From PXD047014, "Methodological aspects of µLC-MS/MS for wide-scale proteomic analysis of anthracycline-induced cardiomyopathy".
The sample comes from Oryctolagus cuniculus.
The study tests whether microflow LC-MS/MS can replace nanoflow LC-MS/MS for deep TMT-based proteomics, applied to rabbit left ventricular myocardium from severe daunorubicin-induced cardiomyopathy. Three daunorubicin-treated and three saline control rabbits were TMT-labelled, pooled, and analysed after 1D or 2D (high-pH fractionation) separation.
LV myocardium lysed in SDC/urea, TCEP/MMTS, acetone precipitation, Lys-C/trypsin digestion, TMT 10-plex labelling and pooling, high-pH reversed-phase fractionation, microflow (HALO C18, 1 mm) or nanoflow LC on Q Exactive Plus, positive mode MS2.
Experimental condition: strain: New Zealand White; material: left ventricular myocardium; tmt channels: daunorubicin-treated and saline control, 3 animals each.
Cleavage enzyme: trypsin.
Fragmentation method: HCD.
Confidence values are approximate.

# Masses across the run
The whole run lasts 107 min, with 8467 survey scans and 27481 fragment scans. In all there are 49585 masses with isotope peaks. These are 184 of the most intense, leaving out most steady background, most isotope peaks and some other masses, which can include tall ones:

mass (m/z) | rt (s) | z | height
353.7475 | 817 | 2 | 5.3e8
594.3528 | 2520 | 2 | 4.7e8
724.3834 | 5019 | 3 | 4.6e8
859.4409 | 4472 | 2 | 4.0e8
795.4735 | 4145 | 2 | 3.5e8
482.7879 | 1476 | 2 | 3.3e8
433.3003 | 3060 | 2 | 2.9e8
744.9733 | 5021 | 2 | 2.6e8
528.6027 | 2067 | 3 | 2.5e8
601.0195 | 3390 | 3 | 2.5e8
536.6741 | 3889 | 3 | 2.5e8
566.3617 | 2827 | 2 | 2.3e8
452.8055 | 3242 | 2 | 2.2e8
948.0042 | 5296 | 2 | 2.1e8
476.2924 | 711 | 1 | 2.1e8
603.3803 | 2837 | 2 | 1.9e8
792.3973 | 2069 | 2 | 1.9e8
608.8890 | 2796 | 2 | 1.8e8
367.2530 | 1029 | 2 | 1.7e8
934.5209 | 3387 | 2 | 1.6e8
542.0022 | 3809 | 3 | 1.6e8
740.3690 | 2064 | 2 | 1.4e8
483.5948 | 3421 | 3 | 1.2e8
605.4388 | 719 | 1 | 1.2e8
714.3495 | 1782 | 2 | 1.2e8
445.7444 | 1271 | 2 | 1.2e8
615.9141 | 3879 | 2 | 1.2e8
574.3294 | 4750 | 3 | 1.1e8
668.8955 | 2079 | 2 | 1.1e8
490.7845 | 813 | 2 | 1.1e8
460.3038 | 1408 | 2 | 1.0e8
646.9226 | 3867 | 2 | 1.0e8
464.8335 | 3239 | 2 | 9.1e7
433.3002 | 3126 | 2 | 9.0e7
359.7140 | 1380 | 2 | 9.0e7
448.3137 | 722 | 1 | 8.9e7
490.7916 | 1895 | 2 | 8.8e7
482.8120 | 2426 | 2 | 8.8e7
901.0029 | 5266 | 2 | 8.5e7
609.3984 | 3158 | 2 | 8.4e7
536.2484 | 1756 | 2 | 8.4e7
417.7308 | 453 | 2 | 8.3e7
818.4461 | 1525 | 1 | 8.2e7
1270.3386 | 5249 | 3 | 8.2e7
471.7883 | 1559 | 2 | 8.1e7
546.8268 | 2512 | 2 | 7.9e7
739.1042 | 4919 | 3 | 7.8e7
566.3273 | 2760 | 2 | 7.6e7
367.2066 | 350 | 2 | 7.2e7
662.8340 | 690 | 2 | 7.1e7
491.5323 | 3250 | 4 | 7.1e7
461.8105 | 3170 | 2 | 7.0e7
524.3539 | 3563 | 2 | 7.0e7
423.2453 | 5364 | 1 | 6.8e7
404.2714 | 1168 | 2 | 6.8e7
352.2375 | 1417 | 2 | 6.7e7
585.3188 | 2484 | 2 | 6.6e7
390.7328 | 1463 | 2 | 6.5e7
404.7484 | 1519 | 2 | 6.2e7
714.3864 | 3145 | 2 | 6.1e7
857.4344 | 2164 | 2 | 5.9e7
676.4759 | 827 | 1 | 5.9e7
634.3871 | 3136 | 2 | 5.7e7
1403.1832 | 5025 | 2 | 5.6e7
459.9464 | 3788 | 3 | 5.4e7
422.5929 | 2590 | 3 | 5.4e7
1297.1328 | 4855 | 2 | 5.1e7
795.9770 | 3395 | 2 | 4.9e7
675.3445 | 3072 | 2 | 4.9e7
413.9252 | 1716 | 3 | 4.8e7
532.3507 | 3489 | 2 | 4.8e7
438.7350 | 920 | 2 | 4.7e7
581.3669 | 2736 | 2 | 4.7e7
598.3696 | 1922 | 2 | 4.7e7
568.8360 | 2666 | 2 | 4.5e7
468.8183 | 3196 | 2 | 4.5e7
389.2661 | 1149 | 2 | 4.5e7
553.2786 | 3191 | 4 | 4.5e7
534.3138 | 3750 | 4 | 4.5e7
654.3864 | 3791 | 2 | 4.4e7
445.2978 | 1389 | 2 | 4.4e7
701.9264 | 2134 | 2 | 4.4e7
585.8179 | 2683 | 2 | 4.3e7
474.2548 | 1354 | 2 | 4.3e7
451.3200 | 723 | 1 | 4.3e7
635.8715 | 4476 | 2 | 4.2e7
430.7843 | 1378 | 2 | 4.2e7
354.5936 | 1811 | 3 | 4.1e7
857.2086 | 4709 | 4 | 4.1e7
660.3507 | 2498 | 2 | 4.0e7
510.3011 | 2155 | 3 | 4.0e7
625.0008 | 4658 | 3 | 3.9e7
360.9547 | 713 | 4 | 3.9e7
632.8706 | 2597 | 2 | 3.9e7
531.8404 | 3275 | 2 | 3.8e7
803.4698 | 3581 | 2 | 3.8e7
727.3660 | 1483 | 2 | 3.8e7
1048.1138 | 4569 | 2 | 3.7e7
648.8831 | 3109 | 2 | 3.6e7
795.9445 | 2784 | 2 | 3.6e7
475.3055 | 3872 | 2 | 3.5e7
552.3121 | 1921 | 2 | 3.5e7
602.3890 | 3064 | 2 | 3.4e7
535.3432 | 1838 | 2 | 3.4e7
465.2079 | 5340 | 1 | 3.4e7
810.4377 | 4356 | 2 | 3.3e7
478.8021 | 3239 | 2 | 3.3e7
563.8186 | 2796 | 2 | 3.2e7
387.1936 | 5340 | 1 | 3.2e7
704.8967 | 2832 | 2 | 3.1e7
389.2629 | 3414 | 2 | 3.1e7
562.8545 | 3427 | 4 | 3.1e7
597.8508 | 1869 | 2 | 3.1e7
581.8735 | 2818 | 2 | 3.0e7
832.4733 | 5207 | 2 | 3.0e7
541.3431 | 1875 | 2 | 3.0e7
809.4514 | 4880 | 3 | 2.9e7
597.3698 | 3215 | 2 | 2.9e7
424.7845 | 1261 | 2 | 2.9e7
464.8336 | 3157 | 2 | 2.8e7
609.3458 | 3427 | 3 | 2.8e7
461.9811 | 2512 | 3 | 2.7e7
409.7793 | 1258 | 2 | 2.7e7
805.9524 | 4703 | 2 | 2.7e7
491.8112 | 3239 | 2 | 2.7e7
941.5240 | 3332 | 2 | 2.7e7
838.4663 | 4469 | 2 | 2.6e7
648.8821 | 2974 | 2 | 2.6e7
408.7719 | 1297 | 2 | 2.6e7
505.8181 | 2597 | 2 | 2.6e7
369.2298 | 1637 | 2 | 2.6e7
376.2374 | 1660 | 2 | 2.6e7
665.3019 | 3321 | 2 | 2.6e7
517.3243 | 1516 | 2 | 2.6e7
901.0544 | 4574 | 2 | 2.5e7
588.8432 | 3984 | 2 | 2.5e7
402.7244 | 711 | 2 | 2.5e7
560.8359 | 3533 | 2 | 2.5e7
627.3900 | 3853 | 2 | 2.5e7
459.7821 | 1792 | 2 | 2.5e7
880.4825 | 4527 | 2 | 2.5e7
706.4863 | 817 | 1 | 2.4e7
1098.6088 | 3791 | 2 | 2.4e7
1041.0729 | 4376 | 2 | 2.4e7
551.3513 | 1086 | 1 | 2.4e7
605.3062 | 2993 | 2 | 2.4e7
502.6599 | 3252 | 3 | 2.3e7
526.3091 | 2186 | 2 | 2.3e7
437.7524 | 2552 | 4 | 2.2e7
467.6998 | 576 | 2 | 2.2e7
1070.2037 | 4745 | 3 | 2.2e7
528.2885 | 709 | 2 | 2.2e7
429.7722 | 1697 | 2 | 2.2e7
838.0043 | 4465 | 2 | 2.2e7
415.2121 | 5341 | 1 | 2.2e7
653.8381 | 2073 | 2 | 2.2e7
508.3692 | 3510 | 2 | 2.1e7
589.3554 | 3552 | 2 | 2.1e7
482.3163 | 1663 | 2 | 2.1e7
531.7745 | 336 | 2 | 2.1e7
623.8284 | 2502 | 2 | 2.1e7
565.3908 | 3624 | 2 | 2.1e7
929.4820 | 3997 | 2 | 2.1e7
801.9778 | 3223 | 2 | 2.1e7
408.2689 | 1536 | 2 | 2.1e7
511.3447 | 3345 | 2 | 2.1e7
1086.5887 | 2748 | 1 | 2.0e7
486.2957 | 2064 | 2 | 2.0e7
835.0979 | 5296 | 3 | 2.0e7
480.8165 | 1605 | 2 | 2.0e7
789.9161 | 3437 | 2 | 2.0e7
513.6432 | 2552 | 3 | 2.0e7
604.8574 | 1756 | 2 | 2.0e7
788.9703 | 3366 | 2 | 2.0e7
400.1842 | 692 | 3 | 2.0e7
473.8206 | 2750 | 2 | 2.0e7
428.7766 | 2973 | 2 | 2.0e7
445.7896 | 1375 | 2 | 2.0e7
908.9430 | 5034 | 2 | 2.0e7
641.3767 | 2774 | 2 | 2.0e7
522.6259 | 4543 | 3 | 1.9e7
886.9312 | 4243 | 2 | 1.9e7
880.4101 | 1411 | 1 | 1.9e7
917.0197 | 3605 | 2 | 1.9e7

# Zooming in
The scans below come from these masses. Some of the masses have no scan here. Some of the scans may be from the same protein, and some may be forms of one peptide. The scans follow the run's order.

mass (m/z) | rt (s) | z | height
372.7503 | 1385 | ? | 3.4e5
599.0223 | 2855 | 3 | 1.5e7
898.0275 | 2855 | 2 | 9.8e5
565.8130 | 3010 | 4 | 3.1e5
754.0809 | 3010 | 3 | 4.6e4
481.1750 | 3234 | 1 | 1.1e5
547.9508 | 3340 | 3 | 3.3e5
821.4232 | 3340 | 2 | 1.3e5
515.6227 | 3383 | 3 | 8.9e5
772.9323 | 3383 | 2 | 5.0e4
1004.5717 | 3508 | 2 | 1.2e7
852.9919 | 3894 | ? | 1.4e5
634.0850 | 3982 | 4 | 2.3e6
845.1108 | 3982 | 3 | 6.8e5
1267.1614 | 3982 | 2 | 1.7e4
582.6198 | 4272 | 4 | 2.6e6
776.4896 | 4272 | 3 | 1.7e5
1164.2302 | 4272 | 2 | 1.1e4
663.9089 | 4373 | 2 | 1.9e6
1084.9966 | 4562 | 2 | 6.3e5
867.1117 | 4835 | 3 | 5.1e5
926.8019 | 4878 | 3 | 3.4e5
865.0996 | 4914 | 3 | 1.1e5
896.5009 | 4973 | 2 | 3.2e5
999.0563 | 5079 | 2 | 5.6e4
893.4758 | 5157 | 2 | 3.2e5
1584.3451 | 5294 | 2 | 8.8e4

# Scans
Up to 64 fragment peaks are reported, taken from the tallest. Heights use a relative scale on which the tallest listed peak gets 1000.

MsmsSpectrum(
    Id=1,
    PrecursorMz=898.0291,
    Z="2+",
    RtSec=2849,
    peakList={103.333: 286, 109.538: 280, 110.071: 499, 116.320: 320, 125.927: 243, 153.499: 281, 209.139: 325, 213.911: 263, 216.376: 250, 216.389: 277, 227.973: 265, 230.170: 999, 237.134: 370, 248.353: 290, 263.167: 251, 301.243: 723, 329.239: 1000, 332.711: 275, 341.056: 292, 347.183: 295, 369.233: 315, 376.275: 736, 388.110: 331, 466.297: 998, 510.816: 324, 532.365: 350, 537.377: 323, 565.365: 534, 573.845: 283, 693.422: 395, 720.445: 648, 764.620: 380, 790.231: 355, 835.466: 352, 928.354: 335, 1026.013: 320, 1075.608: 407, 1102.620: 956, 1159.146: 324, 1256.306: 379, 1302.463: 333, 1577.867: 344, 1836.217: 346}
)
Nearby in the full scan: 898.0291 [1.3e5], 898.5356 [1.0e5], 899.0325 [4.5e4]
Rank 1: (tmt)-VHVQPAVDTSGVK(tmt)
Reliability: confident, 99%
Close rivals: none
From: Filamin C (FLNC, A0A5F9DNN5)
Fragment assignments:
- 329.24: b1
- 230.17: intact tag
- 466.30: b2
- 1102.62: y9
- 376.28: y1
- 301.24: a1
- 720.45: y5
- 565.37: b3
- 110.07: H immonium
- 1075.61: b8
- 693.42: b4
- 237.13: internal-HV
- 835.47: y6
- 532.37: y3
- 209.14: internal-HV-CO

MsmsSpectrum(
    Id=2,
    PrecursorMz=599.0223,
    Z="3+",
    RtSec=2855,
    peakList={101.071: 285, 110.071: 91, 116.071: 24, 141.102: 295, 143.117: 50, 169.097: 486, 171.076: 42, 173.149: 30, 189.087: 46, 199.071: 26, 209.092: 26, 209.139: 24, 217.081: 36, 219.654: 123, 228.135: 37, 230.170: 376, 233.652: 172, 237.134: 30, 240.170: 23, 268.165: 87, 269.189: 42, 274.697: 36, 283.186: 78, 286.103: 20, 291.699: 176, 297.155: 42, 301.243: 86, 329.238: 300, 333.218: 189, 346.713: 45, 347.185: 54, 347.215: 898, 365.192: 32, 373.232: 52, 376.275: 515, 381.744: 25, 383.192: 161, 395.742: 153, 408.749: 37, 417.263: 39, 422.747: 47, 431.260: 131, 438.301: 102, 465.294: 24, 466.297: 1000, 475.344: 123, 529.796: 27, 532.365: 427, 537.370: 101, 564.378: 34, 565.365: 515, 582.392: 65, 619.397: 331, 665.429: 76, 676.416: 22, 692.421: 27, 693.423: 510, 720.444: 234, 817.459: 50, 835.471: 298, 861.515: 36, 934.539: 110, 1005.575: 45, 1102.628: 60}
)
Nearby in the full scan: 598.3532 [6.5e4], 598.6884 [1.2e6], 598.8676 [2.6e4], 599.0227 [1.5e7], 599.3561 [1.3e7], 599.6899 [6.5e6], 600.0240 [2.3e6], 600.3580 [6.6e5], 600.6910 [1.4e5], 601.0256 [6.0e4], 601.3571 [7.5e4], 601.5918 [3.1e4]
Same neutral mass as scan 1, in a different charge state and at about the same time. Shared peaks include that scan's b2, b3, b4, y1, y3, y5, y6 and y9.
Rank 1: (tmt)-VHVQPAVDTSGVK(tmt)
Reliability: confident, 99%
Close rivals: none
From: Filamin C (FLNC, A0A5F9DNN5)
Fragment assignments:
- 466.30: b2
- 347.22: b4++
- 376.28: y1
- 565.37: b3
- 693.42: b4
- 169.10: internal-PA
- 532.37: y3
- 230.17: intact tag
- 619.40: y4
- 329.24: b1
- 835.47: y6
- 141.10: internal-PA-CO
- 101.07: Q immonium
- 720.44: y5
- 233.65: b2++
- 383.19: internal-PAVD
- 395.74: b5++
- 431.26: b6++
- 475.34: y2
- 934.54: y7
- 438.30: a2
- 537.37: a3
- 110.07: H immonium
- 268.17: internal-PAV
- 301.24: a1
- 283.19: b3++
- 665.43: a4
- 1102.63: y9
- 817.46: y6-H2O
- 422.75: b6-NH3++
- 189.09: internal-TS
- 1005.58: y8
- 171.08: internal-TS-H2O
- 297.16: internal-QPA
- 228.14: internal-VQ
- 217.08: internal-DT
- 861.52: b6
- 365.19: internal-HVQ
- 237.13: internal-HV
- 529.80: b8-NH3++
- 199.07: internal-DT-H2O
- 209.14: internal-HV-CO

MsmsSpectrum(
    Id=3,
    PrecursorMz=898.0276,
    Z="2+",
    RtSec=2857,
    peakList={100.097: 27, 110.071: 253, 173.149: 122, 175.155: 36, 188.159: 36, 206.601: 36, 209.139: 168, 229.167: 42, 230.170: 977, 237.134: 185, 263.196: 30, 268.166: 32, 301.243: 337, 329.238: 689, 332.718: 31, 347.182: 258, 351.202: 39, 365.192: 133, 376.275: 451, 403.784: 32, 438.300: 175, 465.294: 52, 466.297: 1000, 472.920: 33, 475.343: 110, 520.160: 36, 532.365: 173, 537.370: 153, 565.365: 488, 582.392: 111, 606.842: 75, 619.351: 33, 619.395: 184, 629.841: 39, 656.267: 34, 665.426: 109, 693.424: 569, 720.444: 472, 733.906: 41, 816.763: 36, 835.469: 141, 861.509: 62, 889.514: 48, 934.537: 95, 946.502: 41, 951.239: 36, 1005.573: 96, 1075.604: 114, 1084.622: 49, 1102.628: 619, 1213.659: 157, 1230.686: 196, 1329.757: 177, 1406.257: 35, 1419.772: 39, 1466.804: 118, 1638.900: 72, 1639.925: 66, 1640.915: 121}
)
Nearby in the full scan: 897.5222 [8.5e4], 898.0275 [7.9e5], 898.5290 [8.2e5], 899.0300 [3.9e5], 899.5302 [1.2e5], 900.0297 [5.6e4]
The same precursor as scan 1 and at about the same time. The peaks in common include scan 1's b3, b4, b8, y1, y3, y5, y6 and y9.
Rank 1: (tmt)-VHVQPAVDTSGVK(tmt)
Reliability: confident, 99%
Close rivals: none
From: Filamin C (FLNC, A0A5F9DNN5)
Fragment assignments:
- 466.30: b2
- 230.17: intact tag
- 329.24: b1
- 1102.63: y9
- 693.42: b4
- 565.37: b3
- 720.44: y5
- 376.28: y1
- 301.24: a1
- 110.07: H immonium
- 1230.69: y10
- 237.13: internal-HV
- 619.40: y4
- 1329.76: y11
- 438.30: a2
- 532.37: y3
- 209.14: internal-HV-CO
- 1213.66: y10-NH3
- 537.37: a3
- 835.47: y6
- 365.19: internal-HVQ
- 1466.80: y12
- 1075.60: b8
- 475.34: y2
- 665.43: a4
- 1005.57: y8
- 934.54: y7
- 606.84: y10-H2O++
- 861.51: b6
- 1084.62: y9-H2O
- 889.51: parent-NH3++
- 733.91: y12++
- 1419.77: b12
- 268.17: internal-PAV

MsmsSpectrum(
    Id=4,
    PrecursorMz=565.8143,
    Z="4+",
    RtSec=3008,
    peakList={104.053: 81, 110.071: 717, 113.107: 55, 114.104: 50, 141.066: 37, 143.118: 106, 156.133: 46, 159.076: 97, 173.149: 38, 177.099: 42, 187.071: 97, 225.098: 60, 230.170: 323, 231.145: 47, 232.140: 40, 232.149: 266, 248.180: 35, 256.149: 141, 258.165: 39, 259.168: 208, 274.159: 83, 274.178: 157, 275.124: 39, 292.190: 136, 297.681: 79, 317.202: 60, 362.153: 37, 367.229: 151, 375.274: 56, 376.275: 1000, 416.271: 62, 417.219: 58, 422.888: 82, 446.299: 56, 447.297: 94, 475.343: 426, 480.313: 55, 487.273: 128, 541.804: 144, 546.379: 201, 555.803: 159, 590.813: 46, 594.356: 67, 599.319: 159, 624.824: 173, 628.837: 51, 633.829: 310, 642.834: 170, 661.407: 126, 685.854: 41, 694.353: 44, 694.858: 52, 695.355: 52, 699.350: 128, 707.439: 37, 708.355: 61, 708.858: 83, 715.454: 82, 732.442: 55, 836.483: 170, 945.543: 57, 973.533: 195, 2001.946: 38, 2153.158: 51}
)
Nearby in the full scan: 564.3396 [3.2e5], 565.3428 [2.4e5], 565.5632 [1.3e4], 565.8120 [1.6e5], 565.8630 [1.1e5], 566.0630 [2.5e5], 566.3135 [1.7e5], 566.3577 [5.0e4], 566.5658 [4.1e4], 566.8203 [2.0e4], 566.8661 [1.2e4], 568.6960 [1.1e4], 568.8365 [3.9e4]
Rank 1: (tmt)-HLNLEHHSSMIADAVK(tmt)
Reliability: confident, 99%
Close rivals: none
From: Isocitrate dehydrogenase [NAD] subunit, mitochondrial (IDH3B, A0A5F9DNW5)
Fragment assignments:
- 376.28: y1
- 110.07: H immonium
- 475.34: y2
- 230.17: intact tag
- 633.83: b9-H2O++
- 546.38: y3
- 973.53: b6
- 642.83: b9++
- 836.48: b5
- 555.80: b7++
- 599.32: b8++
- 367.23: b1
- 699.35: b10-H2O++
- 487.27: b6++
- 661.41: y4
- 159.08: internal-AD-CO
- 187.07: internal-AD
- 708.86: b10++ M+1
- 104.05: M immonium
- 297.68: b3++
- 594.36: b3
- 708.36: b10++
- 225.10: internal-HS
- 945.54: a6
- 480.31: b2
- 732.44: y5
- 275.12: internal-HH
- 362.15: internal-HHS
- 707.44: b4

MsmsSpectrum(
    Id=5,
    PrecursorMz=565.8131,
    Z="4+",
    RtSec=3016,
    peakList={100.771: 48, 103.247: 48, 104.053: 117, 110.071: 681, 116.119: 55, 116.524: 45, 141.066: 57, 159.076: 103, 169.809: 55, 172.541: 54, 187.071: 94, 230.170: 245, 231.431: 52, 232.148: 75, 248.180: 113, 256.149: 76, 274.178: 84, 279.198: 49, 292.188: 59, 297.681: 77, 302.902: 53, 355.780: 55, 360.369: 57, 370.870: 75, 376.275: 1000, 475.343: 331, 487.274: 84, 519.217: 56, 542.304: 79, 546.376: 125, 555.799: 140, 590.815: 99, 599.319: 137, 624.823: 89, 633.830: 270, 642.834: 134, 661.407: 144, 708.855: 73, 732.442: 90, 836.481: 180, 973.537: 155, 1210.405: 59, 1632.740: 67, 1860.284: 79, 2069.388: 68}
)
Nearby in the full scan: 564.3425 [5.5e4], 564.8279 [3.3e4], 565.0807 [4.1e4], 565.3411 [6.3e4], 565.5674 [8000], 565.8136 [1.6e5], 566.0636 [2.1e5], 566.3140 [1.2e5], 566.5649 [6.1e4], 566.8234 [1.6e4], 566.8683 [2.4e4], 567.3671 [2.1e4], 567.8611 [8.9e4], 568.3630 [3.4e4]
The same precursor as scan 4 and at about the same time. Shared peaks include scan 4's b7++, b8++, b9++, y1, y2, y3, y4 and y5.
Rank 1: (tmt)-HLNLEHHSSMIADAVK(tmt)
Reliability: confident, 99%
Close rivals: none
From: Isocitrate dehydrogenase [NAD] subunit, mitochondrial (IDH3B, A0A5F9DNW5)
Fragment assignments:
- 376.28: y1
- 110.07: H immonium
- 475.34: y2
- 633.83: b9-H2O++
- 230.17: intact tag
- 836.48: b5
- 973.54: b6
- 661.41: y4
- 555.80: b7++
- 599.32: b8++
- 642.83: b9++
- 546.38: y3
- 104.05: M immonium
- 159.08: internal-AD-CO
- 187.07: internal-AD
- 732.44: y5
- 487.27: b6++
- 297.68: b3++
- 370.87: b7+++

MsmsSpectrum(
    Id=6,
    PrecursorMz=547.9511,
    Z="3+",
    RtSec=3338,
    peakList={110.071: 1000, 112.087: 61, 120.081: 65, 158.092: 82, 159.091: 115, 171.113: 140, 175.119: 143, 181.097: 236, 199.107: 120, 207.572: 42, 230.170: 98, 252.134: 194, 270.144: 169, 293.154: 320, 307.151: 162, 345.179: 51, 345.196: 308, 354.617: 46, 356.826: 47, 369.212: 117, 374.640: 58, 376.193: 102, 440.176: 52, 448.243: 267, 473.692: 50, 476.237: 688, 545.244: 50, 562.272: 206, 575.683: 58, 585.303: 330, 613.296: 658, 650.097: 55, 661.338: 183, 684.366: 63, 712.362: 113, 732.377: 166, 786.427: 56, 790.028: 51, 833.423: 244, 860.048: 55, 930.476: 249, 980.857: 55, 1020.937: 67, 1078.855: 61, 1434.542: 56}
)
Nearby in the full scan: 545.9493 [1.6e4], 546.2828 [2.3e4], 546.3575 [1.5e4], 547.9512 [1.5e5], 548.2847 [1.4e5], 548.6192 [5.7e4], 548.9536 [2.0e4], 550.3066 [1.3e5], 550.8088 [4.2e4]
Rank 1: (tmt)-DMHVPTAVWSGGR
Reliability: confident, 99%
Close rivals: none
From: Lipase (LIPA, G1SFN1)
Fragment assignments:
- 110.07: H immonium
- 476.24: b2
- 613.30: b3
- 585.30: a3
- 345.20: b1
- 448.24: a2
- 930.48: y9
- 833.42: y8
- 181.10: internal-PT-H2O
- 562.27: y5
- 252.13: internal-PTA-H2O
- 661.34: y6
- 270.14: internal-PTA
- 732.38: y7
- 307.15: b3++
- 175.12: y1
- 171.11: internal-AV
- 199.11: internal-PT
- 369.21: internal-VPTA
- 159.09: W immonium
- 712.36: b4
- 376.19: y4
- 230.17: intact tag
- 158.09: y1-NH3
- 684.37: a4
- 112.09: R-NH3 immonium
- 545.24: y5-NH3

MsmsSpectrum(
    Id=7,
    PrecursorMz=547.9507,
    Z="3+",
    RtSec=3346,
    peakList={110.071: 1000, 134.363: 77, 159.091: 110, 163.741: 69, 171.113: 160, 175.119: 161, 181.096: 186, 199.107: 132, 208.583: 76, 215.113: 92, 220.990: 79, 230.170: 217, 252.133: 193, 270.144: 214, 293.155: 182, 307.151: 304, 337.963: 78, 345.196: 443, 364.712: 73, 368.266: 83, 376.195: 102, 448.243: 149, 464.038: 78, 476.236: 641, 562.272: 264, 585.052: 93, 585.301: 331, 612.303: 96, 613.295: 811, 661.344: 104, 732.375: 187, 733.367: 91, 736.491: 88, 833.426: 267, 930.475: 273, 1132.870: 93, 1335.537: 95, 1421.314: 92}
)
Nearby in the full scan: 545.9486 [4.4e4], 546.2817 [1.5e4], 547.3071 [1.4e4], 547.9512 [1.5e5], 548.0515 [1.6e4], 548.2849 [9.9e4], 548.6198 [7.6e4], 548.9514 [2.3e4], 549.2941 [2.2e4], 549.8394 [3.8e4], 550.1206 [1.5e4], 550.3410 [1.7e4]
The same precursor as scan 6 and at about the same time. Recurring here: that scan's b3++, y1, y4, y5, y6, y7, y8 and y9.
Rank 1: (tmt)-DMHVPTAVWSGGR
Reliability: confident, 99%
Close rivals: none
From: Lipase (LIPA, G1SFN1)
Fragment assignments:
- 110.07: H immonium
- 613.30: b3
- 476.24: b2
- 345.20: b1
- 585.30: a3
- 307.15: b3++
- 930.48: y9
- 833.43: y8
- 562.27: y5
- 230.17: intact tag
- 270.14: internal-PTA
- 252.13: internal-PTA-H2O
- 732.38: y7
- 181.10: internal-PT-H2O
- 175.12: y1
- 171.11: internal-AV
- 448.24: a2
- 199.11: internal-PT
- 159.09: W immonium
- 661.34: y6
- 376.20: y4
- 215.11: y2-NH3

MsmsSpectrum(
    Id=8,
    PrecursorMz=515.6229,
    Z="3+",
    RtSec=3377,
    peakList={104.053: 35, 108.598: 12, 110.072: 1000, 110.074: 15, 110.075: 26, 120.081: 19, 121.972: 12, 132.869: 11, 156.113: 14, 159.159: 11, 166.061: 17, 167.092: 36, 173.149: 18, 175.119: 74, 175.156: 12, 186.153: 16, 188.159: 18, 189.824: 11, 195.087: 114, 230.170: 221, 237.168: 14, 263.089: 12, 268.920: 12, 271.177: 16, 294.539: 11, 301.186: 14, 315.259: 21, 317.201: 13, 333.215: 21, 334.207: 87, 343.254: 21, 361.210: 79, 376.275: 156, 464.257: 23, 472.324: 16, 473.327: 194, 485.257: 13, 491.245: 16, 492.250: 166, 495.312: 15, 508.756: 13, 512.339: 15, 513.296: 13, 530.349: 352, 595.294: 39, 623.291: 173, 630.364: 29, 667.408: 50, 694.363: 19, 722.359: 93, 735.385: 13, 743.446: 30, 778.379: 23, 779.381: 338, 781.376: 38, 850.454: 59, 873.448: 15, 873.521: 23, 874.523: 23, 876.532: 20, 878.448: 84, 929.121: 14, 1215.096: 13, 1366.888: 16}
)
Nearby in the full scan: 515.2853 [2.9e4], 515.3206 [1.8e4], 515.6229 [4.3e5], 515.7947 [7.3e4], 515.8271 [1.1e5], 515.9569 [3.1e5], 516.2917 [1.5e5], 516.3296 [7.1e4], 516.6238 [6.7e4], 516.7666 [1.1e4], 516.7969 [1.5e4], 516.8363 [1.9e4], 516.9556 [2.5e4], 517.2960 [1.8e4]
Rank 1: (tmt)-MMMVGVHGPK(tmt)
Reliability: confident, 99%
Close rivals: none
From: Filamin C (FLNC, A0A5F9DNN5)
Fragment assignments:
- 110.07: H immonium
- 530.35: y3
- 779.38: b5
- 230.17: intact tag
- 473.33: y2
- 623.29: b3
- 492.25: b2
- 376.28: y1
- 195.09: internal-HG
- 722.36: b4
- 334.21: y4++
- 878.45: b6
- 361.21: b1
- 850.45: a6
- 667.41: y4
- 595.29: a3
- 167.09: internal-HG-CO
- 104.05: M immonium
- 464.26: a2
- 333.22: a1
- 694.36: a4
- 512.34: y3-H2O
- 237.17: y2++
- 263.09: internal-MM

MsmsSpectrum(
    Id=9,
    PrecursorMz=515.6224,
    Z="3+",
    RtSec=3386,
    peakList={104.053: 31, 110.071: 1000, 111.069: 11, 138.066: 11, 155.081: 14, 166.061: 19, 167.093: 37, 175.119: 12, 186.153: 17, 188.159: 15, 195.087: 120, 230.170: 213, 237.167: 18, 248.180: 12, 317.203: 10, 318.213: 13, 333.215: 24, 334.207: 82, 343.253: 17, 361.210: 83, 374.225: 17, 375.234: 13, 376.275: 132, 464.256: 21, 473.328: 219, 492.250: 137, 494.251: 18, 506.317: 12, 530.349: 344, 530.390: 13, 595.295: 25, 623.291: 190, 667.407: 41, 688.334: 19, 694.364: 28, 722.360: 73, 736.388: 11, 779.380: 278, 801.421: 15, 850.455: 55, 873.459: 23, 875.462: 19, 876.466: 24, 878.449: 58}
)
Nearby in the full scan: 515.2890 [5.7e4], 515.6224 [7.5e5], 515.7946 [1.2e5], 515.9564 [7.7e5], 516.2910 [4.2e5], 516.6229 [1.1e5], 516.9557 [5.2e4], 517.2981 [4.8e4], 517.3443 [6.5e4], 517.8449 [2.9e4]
Same precursor as scan 8 and at about the same time. Shared peaks include that scan's b5, b6, y1, y2, y2++, y3, y4 and y4++.
Rank 1: (tmt)-MMMVGVHGPK(tmt)
Reliability: confident, 99%
Close rivals: none
From: Filamin C (FLNC, A0A5F9DNN5)
Fragment assignments:
- 110.07: H immonium
- 530.35: y3
- 779.38: b5
- 473.33: y2
- 230.17: intact tag
- 623.29: b3
- 492.25: b2
- 376.28: y1
- 195.09: internal-HG
- 361.21: b1
- 334.21: y4++
- 722.36: b4
- 878.45: b6
- 850.46: a6
- 667.41: y4
- 167.09: internal-HG-CO
- 104.05: M immonium
- 694.36: a4
- 595.30: a3
- 333.22: a1
- 464.26: a2
- 237.17: y2++
- 155.08: internal-GP

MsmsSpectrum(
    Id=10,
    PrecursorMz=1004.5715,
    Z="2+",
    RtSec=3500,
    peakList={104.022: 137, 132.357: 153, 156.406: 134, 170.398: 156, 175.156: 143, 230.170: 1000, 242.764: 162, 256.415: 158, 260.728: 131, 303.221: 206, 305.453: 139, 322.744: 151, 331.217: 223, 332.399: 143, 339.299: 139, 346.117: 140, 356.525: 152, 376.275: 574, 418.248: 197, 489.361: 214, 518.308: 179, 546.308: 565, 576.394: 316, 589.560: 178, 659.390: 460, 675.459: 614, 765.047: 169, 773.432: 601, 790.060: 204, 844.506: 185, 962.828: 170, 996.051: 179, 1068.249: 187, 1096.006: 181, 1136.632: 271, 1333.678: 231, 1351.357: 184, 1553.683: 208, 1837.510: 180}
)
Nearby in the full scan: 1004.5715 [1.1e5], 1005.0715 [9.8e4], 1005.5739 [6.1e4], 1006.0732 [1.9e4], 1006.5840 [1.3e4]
Rank 1: (tmt)-TSQLNVGTSTDVSLK(tmt)
Reliability: confident, 99%
Close rivals: none
From: Filamin C (FLNC, A0A5F9DNN5)
Fragment assignments:
- 230.17: intact tag
- 675.46: y4
- 773.43: b5
- 376.28: y1
- 546.31: b3
- 659.39: b4
- 576.39: y3
- 1136.63: y9
- 1333.68: b11
- 331.22: b1
- 489.36: y2
- 303.22: a1
- 418.25: b2
- 996.05: parent-NH3++
- 518.31: a3

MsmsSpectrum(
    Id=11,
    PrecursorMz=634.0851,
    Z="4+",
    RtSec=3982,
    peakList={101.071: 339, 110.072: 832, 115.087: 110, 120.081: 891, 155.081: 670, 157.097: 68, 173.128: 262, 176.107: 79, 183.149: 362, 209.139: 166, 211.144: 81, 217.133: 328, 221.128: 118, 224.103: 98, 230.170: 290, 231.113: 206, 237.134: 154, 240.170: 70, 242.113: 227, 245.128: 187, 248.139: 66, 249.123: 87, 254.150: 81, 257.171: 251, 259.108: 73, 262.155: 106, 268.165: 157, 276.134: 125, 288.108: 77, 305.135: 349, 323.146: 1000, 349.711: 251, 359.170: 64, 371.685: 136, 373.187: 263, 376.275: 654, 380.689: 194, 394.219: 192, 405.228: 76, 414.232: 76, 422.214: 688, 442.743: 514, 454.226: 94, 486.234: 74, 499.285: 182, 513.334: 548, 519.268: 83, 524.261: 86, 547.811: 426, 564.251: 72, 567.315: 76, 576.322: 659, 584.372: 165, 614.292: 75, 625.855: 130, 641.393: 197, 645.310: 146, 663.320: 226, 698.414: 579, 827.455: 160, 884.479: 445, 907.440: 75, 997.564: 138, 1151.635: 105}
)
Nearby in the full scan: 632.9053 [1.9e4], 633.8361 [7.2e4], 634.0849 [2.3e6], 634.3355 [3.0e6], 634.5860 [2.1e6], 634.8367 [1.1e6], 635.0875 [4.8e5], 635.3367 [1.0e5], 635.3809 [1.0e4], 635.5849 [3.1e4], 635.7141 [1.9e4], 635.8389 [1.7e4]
Rank 1: GQHVPGSPFQFTVGPLGEGGAHK(tmt)
Reliability: confident, 99%
Close rivals: none
From: Filamin C (FLNC, A0A5F9DNN5)
Fragment assignments:
- 323.15: b3
- 120.08: F immonium
- 110.07: H immonium
- 422.21: b4
- 155.08: internal-PG
- 576.32: y10++
- 376.28: y1
- 698.41: y5
- 513.33: y2
- 442.74: y7++
- 884.48: y7
- 547.81: y9++
- 183.15: internal-PL-CO
- 305.14: b3-H2O
- 101.07: Q immonium
- 217.13: internal-PF-CO
- 230.17: intact tag
- 373.19: internal-PFQ
- 257.17: y2++
- 349.71: y5++
- 242.11: internal-PGS
- 663.32: b7
- 231.11: internal-FT-H2O
- 641.39: y4
- 380.69: b8++
- 394.22: a4
- 245.13: internal-PF
- 499.29: y8++
- 209.14: internal-HV-CO
- 584.37: y3
- 827.46: y6
- 268.17: internal-GPL
- 237.13: internal-HV
- 645.31: b7-H2O
- 997.56: y8
- 371.69: b8-H2O++
- 625.86: y11++
- 276.13: internal-FQ
- 221.13: internal-FT-CO
- 1151.64: y10
- 224.10: internal-PGS-H2O
- 454.23: b9++
- 249.12: internal-FT
- 519.27: b5
- 254.15: internal-VPG
- 211.14: internal-PL
- 567.32: y10-H2O++
- 414.23: y6++
- 405.23: y6-H2O++
- 614.29: internal-PGSPFQ
- 907.44: b9
- 486.23: internal-PGSPF
- 157.10: internal-VG
- 248.14: internal-FQ-CO

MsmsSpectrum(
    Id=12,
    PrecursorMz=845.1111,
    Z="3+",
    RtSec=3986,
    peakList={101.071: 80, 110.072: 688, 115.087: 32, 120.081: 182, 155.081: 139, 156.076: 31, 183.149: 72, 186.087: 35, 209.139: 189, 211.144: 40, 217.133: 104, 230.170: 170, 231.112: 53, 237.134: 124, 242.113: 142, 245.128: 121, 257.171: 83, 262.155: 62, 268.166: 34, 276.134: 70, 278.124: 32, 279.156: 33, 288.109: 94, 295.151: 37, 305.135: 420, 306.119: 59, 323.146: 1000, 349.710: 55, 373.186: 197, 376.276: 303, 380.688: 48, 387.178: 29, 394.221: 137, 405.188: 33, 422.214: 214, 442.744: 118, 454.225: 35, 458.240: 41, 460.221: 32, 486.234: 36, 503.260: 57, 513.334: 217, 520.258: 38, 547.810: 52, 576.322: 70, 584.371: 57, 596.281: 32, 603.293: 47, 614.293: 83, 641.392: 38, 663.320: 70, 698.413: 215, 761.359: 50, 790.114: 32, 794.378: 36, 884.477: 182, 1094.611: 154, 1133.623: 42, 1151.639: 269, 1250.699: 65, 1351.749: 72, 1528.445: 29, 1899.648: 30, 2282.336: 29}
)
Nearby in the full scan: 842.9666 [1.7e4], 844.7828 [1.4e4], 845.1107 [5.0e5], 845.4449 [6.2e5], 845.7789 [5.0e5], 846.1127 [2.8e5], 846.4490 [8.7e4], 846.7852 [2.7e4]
The same neutral mass as scan 11, in a different charge state and at about the same time. Recurring here: scan 11's y4, y5, y5++, y7, y7++, y9++, y10 and y10++.
Rank 1: GQHVPGSPFQFTVGPLGEGGAHK(tmt)
Reliability: confident, 99%
Close rivals: none
From: Filamin C (FLNC, A0A5F9DNN5)
Fragment assignments:
- 323.15: b3
- 110.07: H immonium
- 305.14: b3-H2O
- 376.28: y1
- 1151.64: y10
- 513.33: y2
- 698.41: y5
- 422.21: b4
- 373.19: internal-PFQ
- 209.14: internal-HV-CO
- 884.48: y7
- 120.08: F immonium
- 230.17: intact tag
- 1094.61: y9
- 242.11: internal-PGS
- 155.08: internal-PG
- 394.22: a4
- 237.13: internal-HV
- 245.13: internal-PF
- 442.74: y7++
- 217.13: internal-PF-CO
- 257.17: y2++
- 614.29: internal-PGSPFQ
- 101.07: Q immonium
- 183.15: internal-PL-CO
- 1351.75: y12
- 576.32: y10++
- 276.13: internal-FQ
- 663.32: b7
- 1250.70: y11
- 306.12: b3-NH3
- 584.37: y3
- 349.71: y5++
- 547.81: y9++
- 380.69: b8++
- 1133.62: y10-H2O
- 211.14: internal-PL
- 520.26: internal-PFQF
- 641.39: y4
- 295.15: a3
- 486.23: internal-PGSPF
- 186.09: b2
- 454.23: b9++
- 268.17: internal-GPL
- 405.19: b4-NH3
- 460.22: internal-SPFQ

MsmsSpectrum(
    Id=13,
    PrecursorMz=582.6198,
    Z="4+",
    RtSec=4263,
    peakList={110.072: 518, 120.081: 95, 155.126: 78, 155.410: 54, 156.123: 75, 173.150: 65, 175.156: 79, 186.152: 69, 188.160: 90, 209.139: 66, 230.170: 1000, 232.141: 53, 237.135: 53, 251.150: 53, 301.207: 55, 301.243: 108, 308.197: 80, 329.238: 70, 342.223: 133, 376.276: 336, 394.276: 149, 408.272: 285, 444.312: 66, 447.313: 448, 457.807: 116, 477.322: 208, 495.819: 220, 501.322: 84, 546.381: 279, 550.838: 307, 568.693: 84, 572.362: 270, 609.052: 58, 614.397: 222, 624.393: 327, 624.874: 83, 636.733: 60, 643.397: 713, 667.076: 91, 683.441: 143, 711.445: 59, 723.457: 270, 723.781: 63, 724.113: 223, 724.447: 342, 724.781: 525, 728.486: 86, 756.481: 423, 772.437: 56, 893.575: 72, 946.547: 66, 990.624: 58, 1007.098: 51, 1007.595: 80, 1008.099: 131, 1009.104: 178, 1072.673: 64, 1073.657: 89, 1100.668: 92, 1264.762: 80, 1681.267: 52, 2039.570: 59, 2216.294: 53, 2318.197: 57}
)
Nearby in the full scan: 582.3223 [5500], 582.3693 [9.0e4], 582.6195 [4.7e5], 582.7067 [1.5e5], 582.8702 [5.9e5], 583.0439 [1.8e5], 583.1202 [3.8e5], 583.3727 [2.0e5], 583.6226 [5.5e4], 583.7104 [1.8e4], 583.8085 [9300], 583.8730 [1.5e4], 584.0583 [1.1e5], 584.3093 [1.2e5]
Rank 1: (tmt)-VK(tmt)EVADFK(tmt)VFTK(tmt)
Reliability: confident, 99%
Close rivals: none
From: Filamin C (FLNC, A0A5F9DNN5)
Fragment assignments:
- 230.17: intact tag
- 376.28: y1
- 624.39: y3
- 550.84: b6++
- 408.27: b3++
- 723.46: y4
- 614.40: y6++
- 477.32: y2
- 457.81: b4++
- 301.24: a1
- 120.08: F immonium
- 1100.67: b6
- 667.08: y11+++
- 568.69: b9+++
- 329.24: b1
- 1072.67: a6

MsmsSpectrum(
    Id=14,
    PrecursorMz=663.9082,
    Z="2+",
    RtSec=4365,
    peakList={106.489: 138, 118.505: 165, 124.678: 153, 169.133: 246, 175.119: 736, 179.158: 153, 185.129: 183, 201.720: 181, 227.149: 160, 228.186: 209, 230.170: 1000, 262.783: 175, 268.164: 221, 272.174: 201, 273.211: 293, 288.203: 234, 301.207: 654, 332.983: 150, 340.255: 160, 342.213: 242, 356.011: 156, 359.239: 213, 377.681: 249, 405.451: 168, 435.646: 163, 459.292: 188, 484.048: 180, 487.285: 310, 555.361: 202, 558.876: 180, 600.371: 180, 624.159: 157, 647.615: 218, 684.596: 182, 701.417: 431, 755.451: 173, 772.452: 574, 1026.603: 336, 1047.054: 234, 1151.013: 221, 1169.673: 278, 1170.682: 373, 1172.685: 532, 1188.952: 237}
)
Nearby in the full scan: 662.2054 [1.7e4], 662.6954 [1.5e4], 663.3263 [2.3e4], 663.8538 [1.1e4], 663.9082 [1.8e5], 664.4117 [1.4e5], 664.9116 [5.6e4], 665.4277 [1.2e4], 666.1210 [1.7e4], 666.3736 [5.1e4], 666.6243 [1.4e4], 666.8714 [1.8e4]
Rank 1: (tmt)-AWITAPVALR
Reliability: confident, 99%
Close rivals: none
From: Desmoglein 2 (DSG2, G1SSW0)
Fragment assignments:
- 230.17: intact tag
- 175.12: y1
- 301.21: b1
- 772.45: b5
- 701.42: b4
- 1026.60: y9
- 487.29: b2
- 273.21: a1
- 342.21: y3-NH3
- 288.20: y2
- 268.16: internal-APV
- 359.24: y3
- 555.36: y5
- 459.29: a2
- 600.37: b3

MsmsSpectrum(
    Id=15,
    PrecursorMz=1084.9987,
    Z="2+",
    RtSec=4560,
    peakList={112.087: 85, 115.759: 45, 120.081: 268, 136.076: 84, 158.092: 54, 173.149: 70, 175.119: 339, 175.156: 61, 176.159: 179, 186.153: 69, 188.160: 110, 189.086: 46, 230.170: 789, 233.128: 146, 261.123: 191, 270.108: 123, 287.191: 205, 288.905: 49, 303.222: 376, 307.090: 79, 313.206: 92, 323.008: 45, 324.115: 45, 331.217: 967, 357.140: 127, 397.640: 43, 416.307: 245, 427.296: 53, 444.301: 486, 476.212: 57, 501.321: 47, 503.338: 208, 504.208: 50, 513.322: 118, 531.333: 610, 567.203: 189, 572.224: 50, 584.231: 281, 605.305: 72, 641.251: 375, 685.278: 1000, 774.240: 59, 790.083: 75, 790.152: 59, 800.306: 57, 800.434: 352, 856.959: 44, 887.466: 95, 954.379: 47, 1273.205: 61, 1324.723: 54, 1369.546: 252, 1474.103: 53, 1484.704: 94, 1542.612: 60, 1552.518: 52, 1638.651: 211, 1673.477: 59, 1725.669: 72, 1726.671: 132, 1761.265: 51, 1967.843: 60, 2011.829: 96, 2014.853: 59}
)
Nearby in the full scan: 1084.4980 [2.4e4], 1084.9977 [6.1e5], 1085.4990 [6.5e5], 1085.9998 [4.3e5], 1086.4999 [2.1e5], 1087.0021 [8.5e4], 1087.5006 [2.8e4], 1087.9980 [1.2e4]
Rank 1: (tmt)-TLSPGDSFSTFDTPYC(mmts)R
Reliability: confident, 99%
Close rivals: none
From: Omega-amidase NIT2 (NIT2, G1TXN1)
Fragment assignments:
- 685.28: y5
- 331.22: b1
- 230.17: intact tag
- 531.33: b3
- 444.30: b2
- 303.22: a1
- 800.43: b6
- 175.12: y1
- 584.23: y4
- 120.08: F immonium
- 1369.55: y11
- 416.31: a2
- 1638.65: y14
- 503.34: a3
- 261.12: internal-PY
- 567.20: y4-NH3
- 233.13: internal-PY-CO
- 357.14: internal-SPGD
- 270.11: internal-PGD
- 513.32: b3-H2O
- 887.47: b7
- 1484.70: b12
- 112.09: R-NH3 immonium
- 136.08: Y immonium
- 307.09: y2-NH3
- 800.31: y6
- 158.09: y1-NH3
- 504.21: internal-PGDSF
- 189.09: internal-ST
- 324.12: y2

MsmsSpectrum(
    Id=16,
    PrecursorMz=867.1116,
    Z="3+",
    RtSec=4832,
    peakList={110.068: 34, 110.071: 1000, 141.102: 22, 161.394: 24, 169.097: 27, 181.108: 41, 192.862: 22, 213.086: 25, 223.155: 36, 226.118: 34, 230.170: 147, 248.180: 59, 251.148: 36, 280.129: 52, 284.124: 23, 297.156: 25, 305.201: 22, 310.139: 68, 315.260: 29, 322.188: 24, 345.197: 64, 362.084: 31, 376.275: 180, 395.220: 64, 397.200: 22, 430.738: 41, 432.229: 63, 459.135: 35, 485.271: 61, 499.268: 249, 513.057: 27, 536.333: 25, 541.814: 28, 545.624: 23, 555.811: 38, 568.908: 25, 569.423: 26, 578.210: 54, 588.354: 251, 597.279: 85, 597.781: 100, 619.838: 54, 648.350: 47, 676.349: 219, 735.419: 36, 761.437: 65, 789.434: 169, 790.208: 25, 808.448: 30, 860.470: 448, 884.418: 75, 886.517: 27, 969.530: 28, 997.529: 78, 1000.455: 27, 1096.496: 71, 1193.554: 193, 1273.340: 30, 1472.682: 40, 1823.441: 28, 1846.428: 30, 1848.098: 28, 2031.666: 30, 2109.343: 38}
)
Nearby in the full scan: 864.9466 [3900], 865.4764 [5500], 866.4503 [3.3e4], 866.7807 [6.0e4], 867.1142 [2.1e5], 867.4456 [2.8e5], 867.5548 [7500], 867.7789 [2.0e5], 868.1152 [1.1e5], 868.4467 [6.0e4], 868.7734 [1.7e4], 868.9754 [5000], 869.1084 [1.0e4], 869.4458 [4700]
Rank 1: (tmt)-DSPFIAHIQPAPPDC(mmts)FPDK(tmt)
Reliability: confident, 99%
Close rivals: none
From: Filamin C (FLNC, A0A5F9DNN5)
Fragment assignments:
- 110.07: H immonium
- 860.47: b6
- 588.35: y3
- 499.27: b7++
- 676.35: b4
- 1193.55: y8
- 376.28: y1
- 789.43: b5
- 230.17: intact tag
- 597.78: y8++ M+1
- 597.28: y8++
- 997.53: b7
- 884.42: y5
- 1096.50: y7
- 310.14: internal-PPD
- 761.44: a5
- 345.20: b1
- 432.23: b2
- 619.84: b9++
- 648.35: a4
- 1472.68: y11-NH3
- 555.81: b8++
- 251.15: internal-HI
- 223.16: internal-HI-CO
- 735.42: y4
- 459.14: internal-PPDC(mmts)
- 226.12: internal-QP
- 362.08: internal-PDC(mmts)
- 969.53: a7
- 169.10: internal-PA
- 213.09: internal-PD
- 297.16: internal-QPA
- 322.19: internal-IAH
- 141.10: internal-PA-CO

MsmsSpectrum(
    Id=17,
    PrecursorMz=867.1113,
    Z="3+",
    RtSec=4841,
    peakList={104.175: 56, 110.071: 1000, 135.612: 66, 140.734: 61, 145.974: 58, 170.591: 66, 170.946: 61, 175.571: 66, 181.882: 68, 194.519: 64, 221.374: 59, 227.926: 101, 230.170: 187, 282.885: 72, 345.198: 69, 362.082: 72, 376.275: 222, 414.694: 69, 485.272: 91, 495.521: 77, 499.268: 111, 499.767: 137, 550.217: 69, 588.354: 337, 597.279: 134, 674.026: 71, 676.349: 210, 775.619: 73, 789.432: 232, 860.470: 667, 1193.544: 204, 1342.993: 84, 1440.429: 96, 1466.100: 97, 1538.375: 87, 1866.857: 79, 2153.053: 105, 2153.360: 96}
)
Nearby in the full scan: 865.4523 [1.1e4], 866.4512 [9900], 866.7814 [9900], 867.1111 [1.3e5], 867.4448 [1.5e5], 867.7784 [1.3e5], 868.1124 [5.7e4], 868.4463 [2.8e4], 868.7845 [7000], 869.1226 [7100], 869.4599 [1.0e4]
The same precursor as scan 16 and at about the same time. The peaks in common include scan 16's b4, b5, b6, b7++, y1, y3, y8 and y8++.
Rank 1: (tmt)-DSPFIAHIQPAPPDC(mmts)FPDK(tmt)
Reliability: fairly confident, 90%
Close rivals: none
From: Filamin C (FLNC, A0A5F9DNN5)
Fragment assignments:
- 110.07: H immonium
- 860.47: b6
- 588.35: y3
- 789.43: b5
- 376.28: y1
- 676.35: b4
- 1193.54: y8
- 230.17: intact tag
- 499.77: b7++ M+1
- 597.28: y8++
- 499.27: b7++
- 362.08: internal-PDC(mmts)
- 345.20: b1

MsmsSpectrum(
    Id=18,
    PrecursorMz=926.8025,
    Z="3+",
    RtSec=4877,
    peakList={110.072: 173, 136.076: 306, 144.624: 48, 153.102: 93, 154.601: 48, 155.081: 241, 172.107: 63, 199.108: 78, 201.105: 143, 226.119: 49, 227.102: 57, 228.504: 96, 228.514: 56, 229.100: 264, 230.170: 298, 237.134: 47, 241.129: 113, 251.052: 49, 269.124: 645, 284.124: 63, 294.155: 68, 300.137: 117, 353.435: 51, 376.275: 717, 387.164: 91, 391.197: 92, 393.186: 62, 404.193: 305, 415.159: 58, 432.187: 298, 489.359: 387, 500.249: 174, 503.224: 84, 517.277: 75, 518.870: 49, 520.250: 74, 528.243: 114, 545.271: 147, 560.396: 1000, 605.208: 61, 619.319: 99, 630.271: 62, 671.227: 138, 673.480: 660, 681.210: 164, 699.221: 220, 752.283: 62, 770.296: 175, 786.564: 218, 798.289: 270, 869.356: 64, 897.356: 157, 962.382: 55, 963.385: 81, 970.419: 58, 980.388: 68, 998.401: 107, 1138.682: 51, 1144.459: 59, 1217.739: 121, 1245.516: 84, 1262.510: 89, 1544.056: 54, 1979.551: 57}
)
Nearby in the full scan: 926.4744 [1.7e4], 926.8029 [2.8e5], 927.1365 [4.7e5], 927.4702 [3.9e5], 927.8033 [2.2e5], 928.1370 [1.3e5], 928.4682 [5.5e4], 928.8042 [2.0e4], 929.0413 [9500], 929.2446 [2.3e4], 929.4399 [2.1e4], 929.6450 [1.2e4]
Rank 1: EC(mmts)PEGHVVTYTPMAPGNYLIAIK(tmt)
Reliability: confident, 98%
Close rivals: none
From: Filamin C (FLNC, A0A5F9DNN5)
Fragment assignments:
- 560.40: y3
- 376.28: y1
- 673.48: y4
- 269.12: internal-PGN
- 489.36: y2
- 136.08: Y immonium
- 230.17: intact tag
- 432.19: internal-PGNY
- 798.29: b7
- 229.10: internal-PM
- 155.08: internal-PG
- 699.22: b6
- 786.56: y5
- 770.30: a7
- 110.07: H immonium
- 681.21: b6-H2O
- 897.36: b8
- 545.27: internal-PGNYL
- 201.11: internal-PM-CO
- 671.23: a6
- 1217.74: y9
- 300.14: internal-PMA
- 998.40: b9
- 619.32: internal-PEGHVV
- 391.20: internal-NYL
- 1262.51: b11
- 199.11: internal-TP
- 520.25: internal-PEGHV
- 980.39: b9-H2O
- 294.16: internal-GHV
- 284.12: internal-PEG
- 227.10: internal-PE
- 226.12: internal-APG
- 251.05: a2
- 237.13: internal-HV

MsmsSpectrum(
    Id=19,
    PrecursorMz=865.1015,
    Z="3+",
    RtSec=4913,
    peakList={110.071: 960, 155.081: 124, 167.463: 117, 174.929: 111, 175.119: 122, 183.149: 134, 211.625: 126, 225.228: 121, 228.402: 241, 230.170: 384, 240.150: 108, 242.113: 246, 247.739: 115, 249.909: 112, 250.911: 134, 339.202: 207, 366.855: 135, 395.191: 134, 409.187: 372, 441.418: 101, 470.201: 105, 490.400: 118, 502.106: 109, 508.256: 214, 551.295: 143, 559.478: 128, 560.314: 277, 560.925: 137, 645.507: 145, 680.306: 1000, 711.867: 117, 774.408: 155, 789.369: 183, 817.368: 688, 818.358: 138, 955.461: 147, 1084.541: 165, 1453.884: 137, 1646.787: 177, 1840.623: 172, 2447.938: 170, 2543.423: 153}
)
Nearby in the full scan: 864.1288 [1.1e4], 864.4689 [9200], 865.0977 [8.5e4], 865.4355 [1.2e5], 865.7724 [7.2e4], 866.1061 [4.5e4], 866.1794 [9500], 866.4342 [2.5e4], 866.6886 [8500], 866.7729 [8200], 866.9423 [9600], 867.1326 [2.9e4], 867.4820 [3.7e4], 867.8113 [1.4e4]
Rank 1: (tmt)-YDGN(deam)HIPGSPLQFYVDAINSR
Reliability: fairly confident, 90%
Close rivals: none
From: Filamin C (FLNC, A0A5F9DNN5)
Fragment assignments:
- 680.31: b4
- 110.07: H immonium
- 817.37: b5
- 230.17: intact tag
- 409.19: b5++
- 560.31: y5
- 242.11: internal-PGS
- 508.26: b2
- 339.20: internal-PLQ
- 789.37: a5
- 774.41: y7
- 155.08: internal-PG
- 175.12: y1
- 711.87: y12++

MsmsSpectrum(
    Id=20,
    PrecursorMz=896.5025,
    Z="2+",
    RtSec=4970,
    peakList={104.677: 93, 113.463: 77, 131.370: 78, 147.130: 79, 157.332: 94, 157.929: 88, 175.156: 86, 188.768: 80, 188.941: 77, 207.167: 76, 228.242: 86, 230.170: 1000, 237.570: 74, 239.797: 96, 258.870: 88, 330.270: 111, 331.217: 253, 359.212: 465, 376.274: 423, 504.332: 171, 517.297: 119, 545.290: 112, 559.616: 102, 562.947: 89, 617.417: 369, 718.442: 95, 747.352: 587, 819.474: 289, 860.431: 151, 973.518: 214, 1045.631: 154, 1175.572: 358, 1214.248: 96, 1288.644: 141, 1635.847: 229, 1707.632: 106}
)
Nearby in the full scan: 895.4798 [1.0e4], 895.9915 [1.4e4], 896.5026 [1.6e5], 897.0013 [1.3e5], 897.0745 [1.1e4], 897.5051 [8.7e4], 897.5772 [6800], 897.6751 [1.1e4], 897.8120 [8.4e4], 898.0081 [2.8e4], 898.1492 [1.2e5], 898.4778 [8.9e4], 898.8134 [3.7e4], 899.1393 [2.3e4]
Rank 1: (tmt)-EWSDLLSDLQK(tmt)
Reliability: confident, 99%
Close rivals: none
From: ATP-dependent 6-phosphofructokinase, muscle type (PFKM, P00511)
Fragment assignments:
- 230.17: intact tag
- 747.35: b4
- 359.21: b1
- 376.27: y1
- 617.42: y3
- 1175.57: b8
- 819.47: y5
- 331.22: a1
- 973.52: b6
- 504.33: y2
- 1045.63: y7
- 860.43: b5
- 1288.64: b9
- 517.30: a2
- 545.29: b2

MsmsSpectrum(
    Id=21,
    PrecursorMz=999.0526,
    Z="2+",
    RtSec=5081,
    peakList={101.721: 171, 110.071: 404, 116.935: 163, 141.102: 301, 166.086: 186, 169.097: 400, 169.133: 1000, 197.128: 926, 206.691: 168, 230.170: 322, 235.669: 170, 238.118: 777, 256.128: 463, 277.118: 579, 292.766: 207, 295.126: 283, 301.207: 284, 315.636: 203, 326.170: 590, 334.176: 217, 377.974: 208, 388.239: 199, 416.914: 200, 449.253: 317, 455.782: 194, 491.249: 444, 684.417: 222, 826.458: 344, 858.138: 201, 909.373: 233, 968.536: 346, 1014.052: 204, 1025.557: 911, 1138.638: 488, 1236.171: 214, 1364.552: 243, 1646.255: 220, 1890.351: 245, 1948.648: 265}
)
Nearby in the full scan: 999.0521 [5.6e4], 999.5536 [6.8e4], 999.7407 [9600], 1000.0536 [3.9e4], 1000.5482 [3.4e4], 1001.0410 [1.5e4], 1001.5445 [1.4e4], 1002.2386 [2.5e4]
Rank 1: (tmt)-ASGPGLNAAGIPASLPVEF
Reliability: confident, 99%
Close rivals: none
From: Filamin C (FLNC, A0A5F9DNN5)
Fragment assignments:
- 1025.56: b10
- 238.12: internal-PAS-H2O
- 326.17: internal-PVE
- 277.12: y2-H2O
- 1138.64: b11
- 256.13: internal-PAS
- 491.25: y4
- 968.54: b9
- 826.46: b7
- 230.17: intact tag
- 301.21: b1
- 295.13: y2
- 388.24: b2
- 166.09: y1

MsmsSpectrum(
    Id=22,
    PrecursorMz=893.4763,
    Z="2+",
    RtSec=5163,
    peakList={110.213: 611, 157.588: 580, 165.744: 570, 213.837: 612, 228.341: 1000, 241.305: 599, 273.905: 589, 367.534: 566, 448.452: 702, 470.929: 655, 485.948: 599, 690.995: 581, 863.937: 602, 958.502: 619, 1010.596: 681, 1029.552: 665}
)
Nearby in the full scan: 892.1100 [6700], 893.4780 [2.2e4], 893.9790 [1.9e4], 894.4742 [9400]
Rank 1: unidentified

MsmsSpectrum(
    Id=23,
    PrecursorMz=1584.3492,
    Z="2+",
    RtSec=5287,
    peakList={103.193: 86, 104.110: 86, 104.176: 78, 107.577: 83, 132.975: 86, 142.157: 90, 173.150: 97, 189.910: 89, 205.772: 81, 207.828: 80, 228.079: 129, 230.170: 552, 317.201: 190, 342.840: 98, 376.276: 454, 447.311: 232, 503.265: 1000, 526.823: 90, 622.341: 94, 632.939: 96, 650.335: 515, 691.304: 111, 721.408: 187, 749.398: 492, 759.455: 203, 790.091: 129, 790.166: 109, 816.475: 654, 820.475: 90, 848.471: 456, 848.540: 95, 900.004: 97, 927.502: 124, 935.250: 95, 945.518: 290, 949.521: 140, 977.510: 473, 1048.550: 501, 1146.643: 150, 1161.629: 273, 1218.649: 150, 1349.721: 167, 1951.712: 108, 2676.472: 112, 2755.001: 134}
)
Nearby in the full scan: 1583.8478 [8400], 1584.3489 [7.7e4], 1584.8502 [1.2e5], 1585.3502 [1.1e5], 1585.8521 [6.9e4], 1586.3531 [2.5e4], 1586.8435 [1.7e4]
Rank 1: (tmt)-SADFVVEAIGTEVGTLGFSIEGPSQAK(tmt)
Reliability: confident, 99%
Close rivals: none
From: Filamin C (FLNC, A0A5F9DNN5)
Fragment assignments:
- 503.27: b3
- 816.48: y6
- 230.17: intact tag
- 650.34: b4
- 1048.55: b8
- 749.40: b5
- 977.51: b7
- 848.47: b6
- 376.28: y1
- 945.52: y7
- 1161.63: b9
- 447.31: y2
- 759.46: y5
- 317.20: b1
- 721.41: a5
- 1349.72: y11
- 1218.65: b10
- 949.52: a7
- 927.50: y7-H2O
- 622.34: a4
- 820.48: a6

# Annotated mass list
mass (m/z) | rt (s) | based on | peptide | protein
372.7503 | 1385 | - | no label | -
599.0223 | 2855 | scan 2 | (tmt)-VHVQPAVDTSGVK(tmt) | FLNC
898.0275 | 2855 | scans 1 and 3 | (tmt)-VHVQPAVDTSGVK(tmt) | FLNC
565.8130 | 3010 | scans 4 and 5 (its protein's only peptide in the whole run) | (tmt)-HLNLEHHSSMIADAVK(tmt) | IDH3B (rests on one peptide)
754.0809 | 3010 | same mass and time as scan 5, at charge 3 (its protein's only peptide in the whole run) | (tmt)-HLNLEHHSSMIADAVK(tmt) | IDH3B (rests on one peptide)
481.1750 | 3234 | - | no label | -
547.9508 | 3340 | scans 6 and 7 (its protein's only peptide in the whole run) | (tmt)-DMHVPTAVWSGGR | LIPA (rests on one peptide)
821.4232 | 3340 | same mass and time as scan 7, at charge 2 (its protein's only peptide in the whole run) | (tmt)-DMHVPTAVWSGGR | LIPA (rests on one peptide)
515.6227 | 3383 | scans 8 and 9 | (tmt)-MMMVGVHGPK(tmt) | FLNC
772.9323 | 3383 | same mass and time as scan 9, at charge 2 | (tmt)-MMMVGVHGPK(tmt) | FLNC
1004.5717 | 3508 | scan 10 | (tmt)-TSQLNVGTSTDVSLK(tmt) | FLNC
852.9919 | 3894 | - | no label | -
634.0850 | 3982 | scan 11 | GQHVPGSPFQFTVGPLGEGGAHK(tmt) | FLNC
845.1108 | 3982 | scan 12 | GQHVPGSPFQFTVGPLGEGGAHK(tmt) | FLNC
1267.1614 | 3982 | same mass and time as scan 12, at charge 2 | GQHVPGSPFQFTVGPLGEGGAHK(tmt) | FLNC
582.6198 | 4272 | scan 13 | (tmt)-VK(tmt)EVADFK(tmt)VFTK(tmt) | FLNC
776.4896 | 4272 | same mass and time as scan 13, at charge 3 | (tmt)-VK(tmt)EVADFK(tmt)VFTK(tmt) | FLNC
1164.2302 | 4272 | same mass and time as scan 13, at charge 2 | (tmt)-VK(tmt)EVADFK(tmt)VFTK(tmt) | FLNC
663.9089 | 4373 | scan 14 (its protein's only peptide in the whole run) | (tmt)-AWITAPVALR | DSG2 (rests on one peptide)
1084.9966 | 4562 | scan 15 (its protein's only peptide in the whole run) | (tmt)-TLSPGDSFSTFDTPYC(mmts)R | NIT2 (rests on one peptide)
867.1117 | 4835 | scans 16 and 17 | (tmt)-DSPFIAHIQPAPPDC(mmts)FPDK(tmt) | FLNC
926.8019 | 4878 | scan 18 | EC(mmts)PEGHVVTYTPMAPGNYLIAIK(tmt) | FLNC
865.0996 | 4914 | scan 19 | (tmt)-YDGN(deam)HIPGSPLQFYVDAINSR | FLNC
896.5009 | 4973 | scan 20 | (tmt)-EWSDLLSDLQK(tmt) | PFKM
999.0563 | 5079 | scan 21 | (tmt)-ASGPGLNAAGIPASLPVEF | FLNC
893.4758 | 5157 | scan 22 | no label | -
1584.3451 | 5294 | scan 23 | (tmt)-SADFVVEAIGTEVGTLGFSIEGPSQAK(tmt) | FLNC

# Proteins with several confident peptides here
- Scans 1, 2, 3, 8, 9, 10, 11, 12, 13, 16, 17, 18, 19, 21 and 23: 10 peptides of Filamin C (FLNC, A0A5F9DNN5). These scans cover residues 394-405, 492-518, 554-572, 1145-1157, 1447-1465, 1743-1763, 1857-1871, 2197-2219, 2457-2479 and 2570-2579 of its 2628 residues.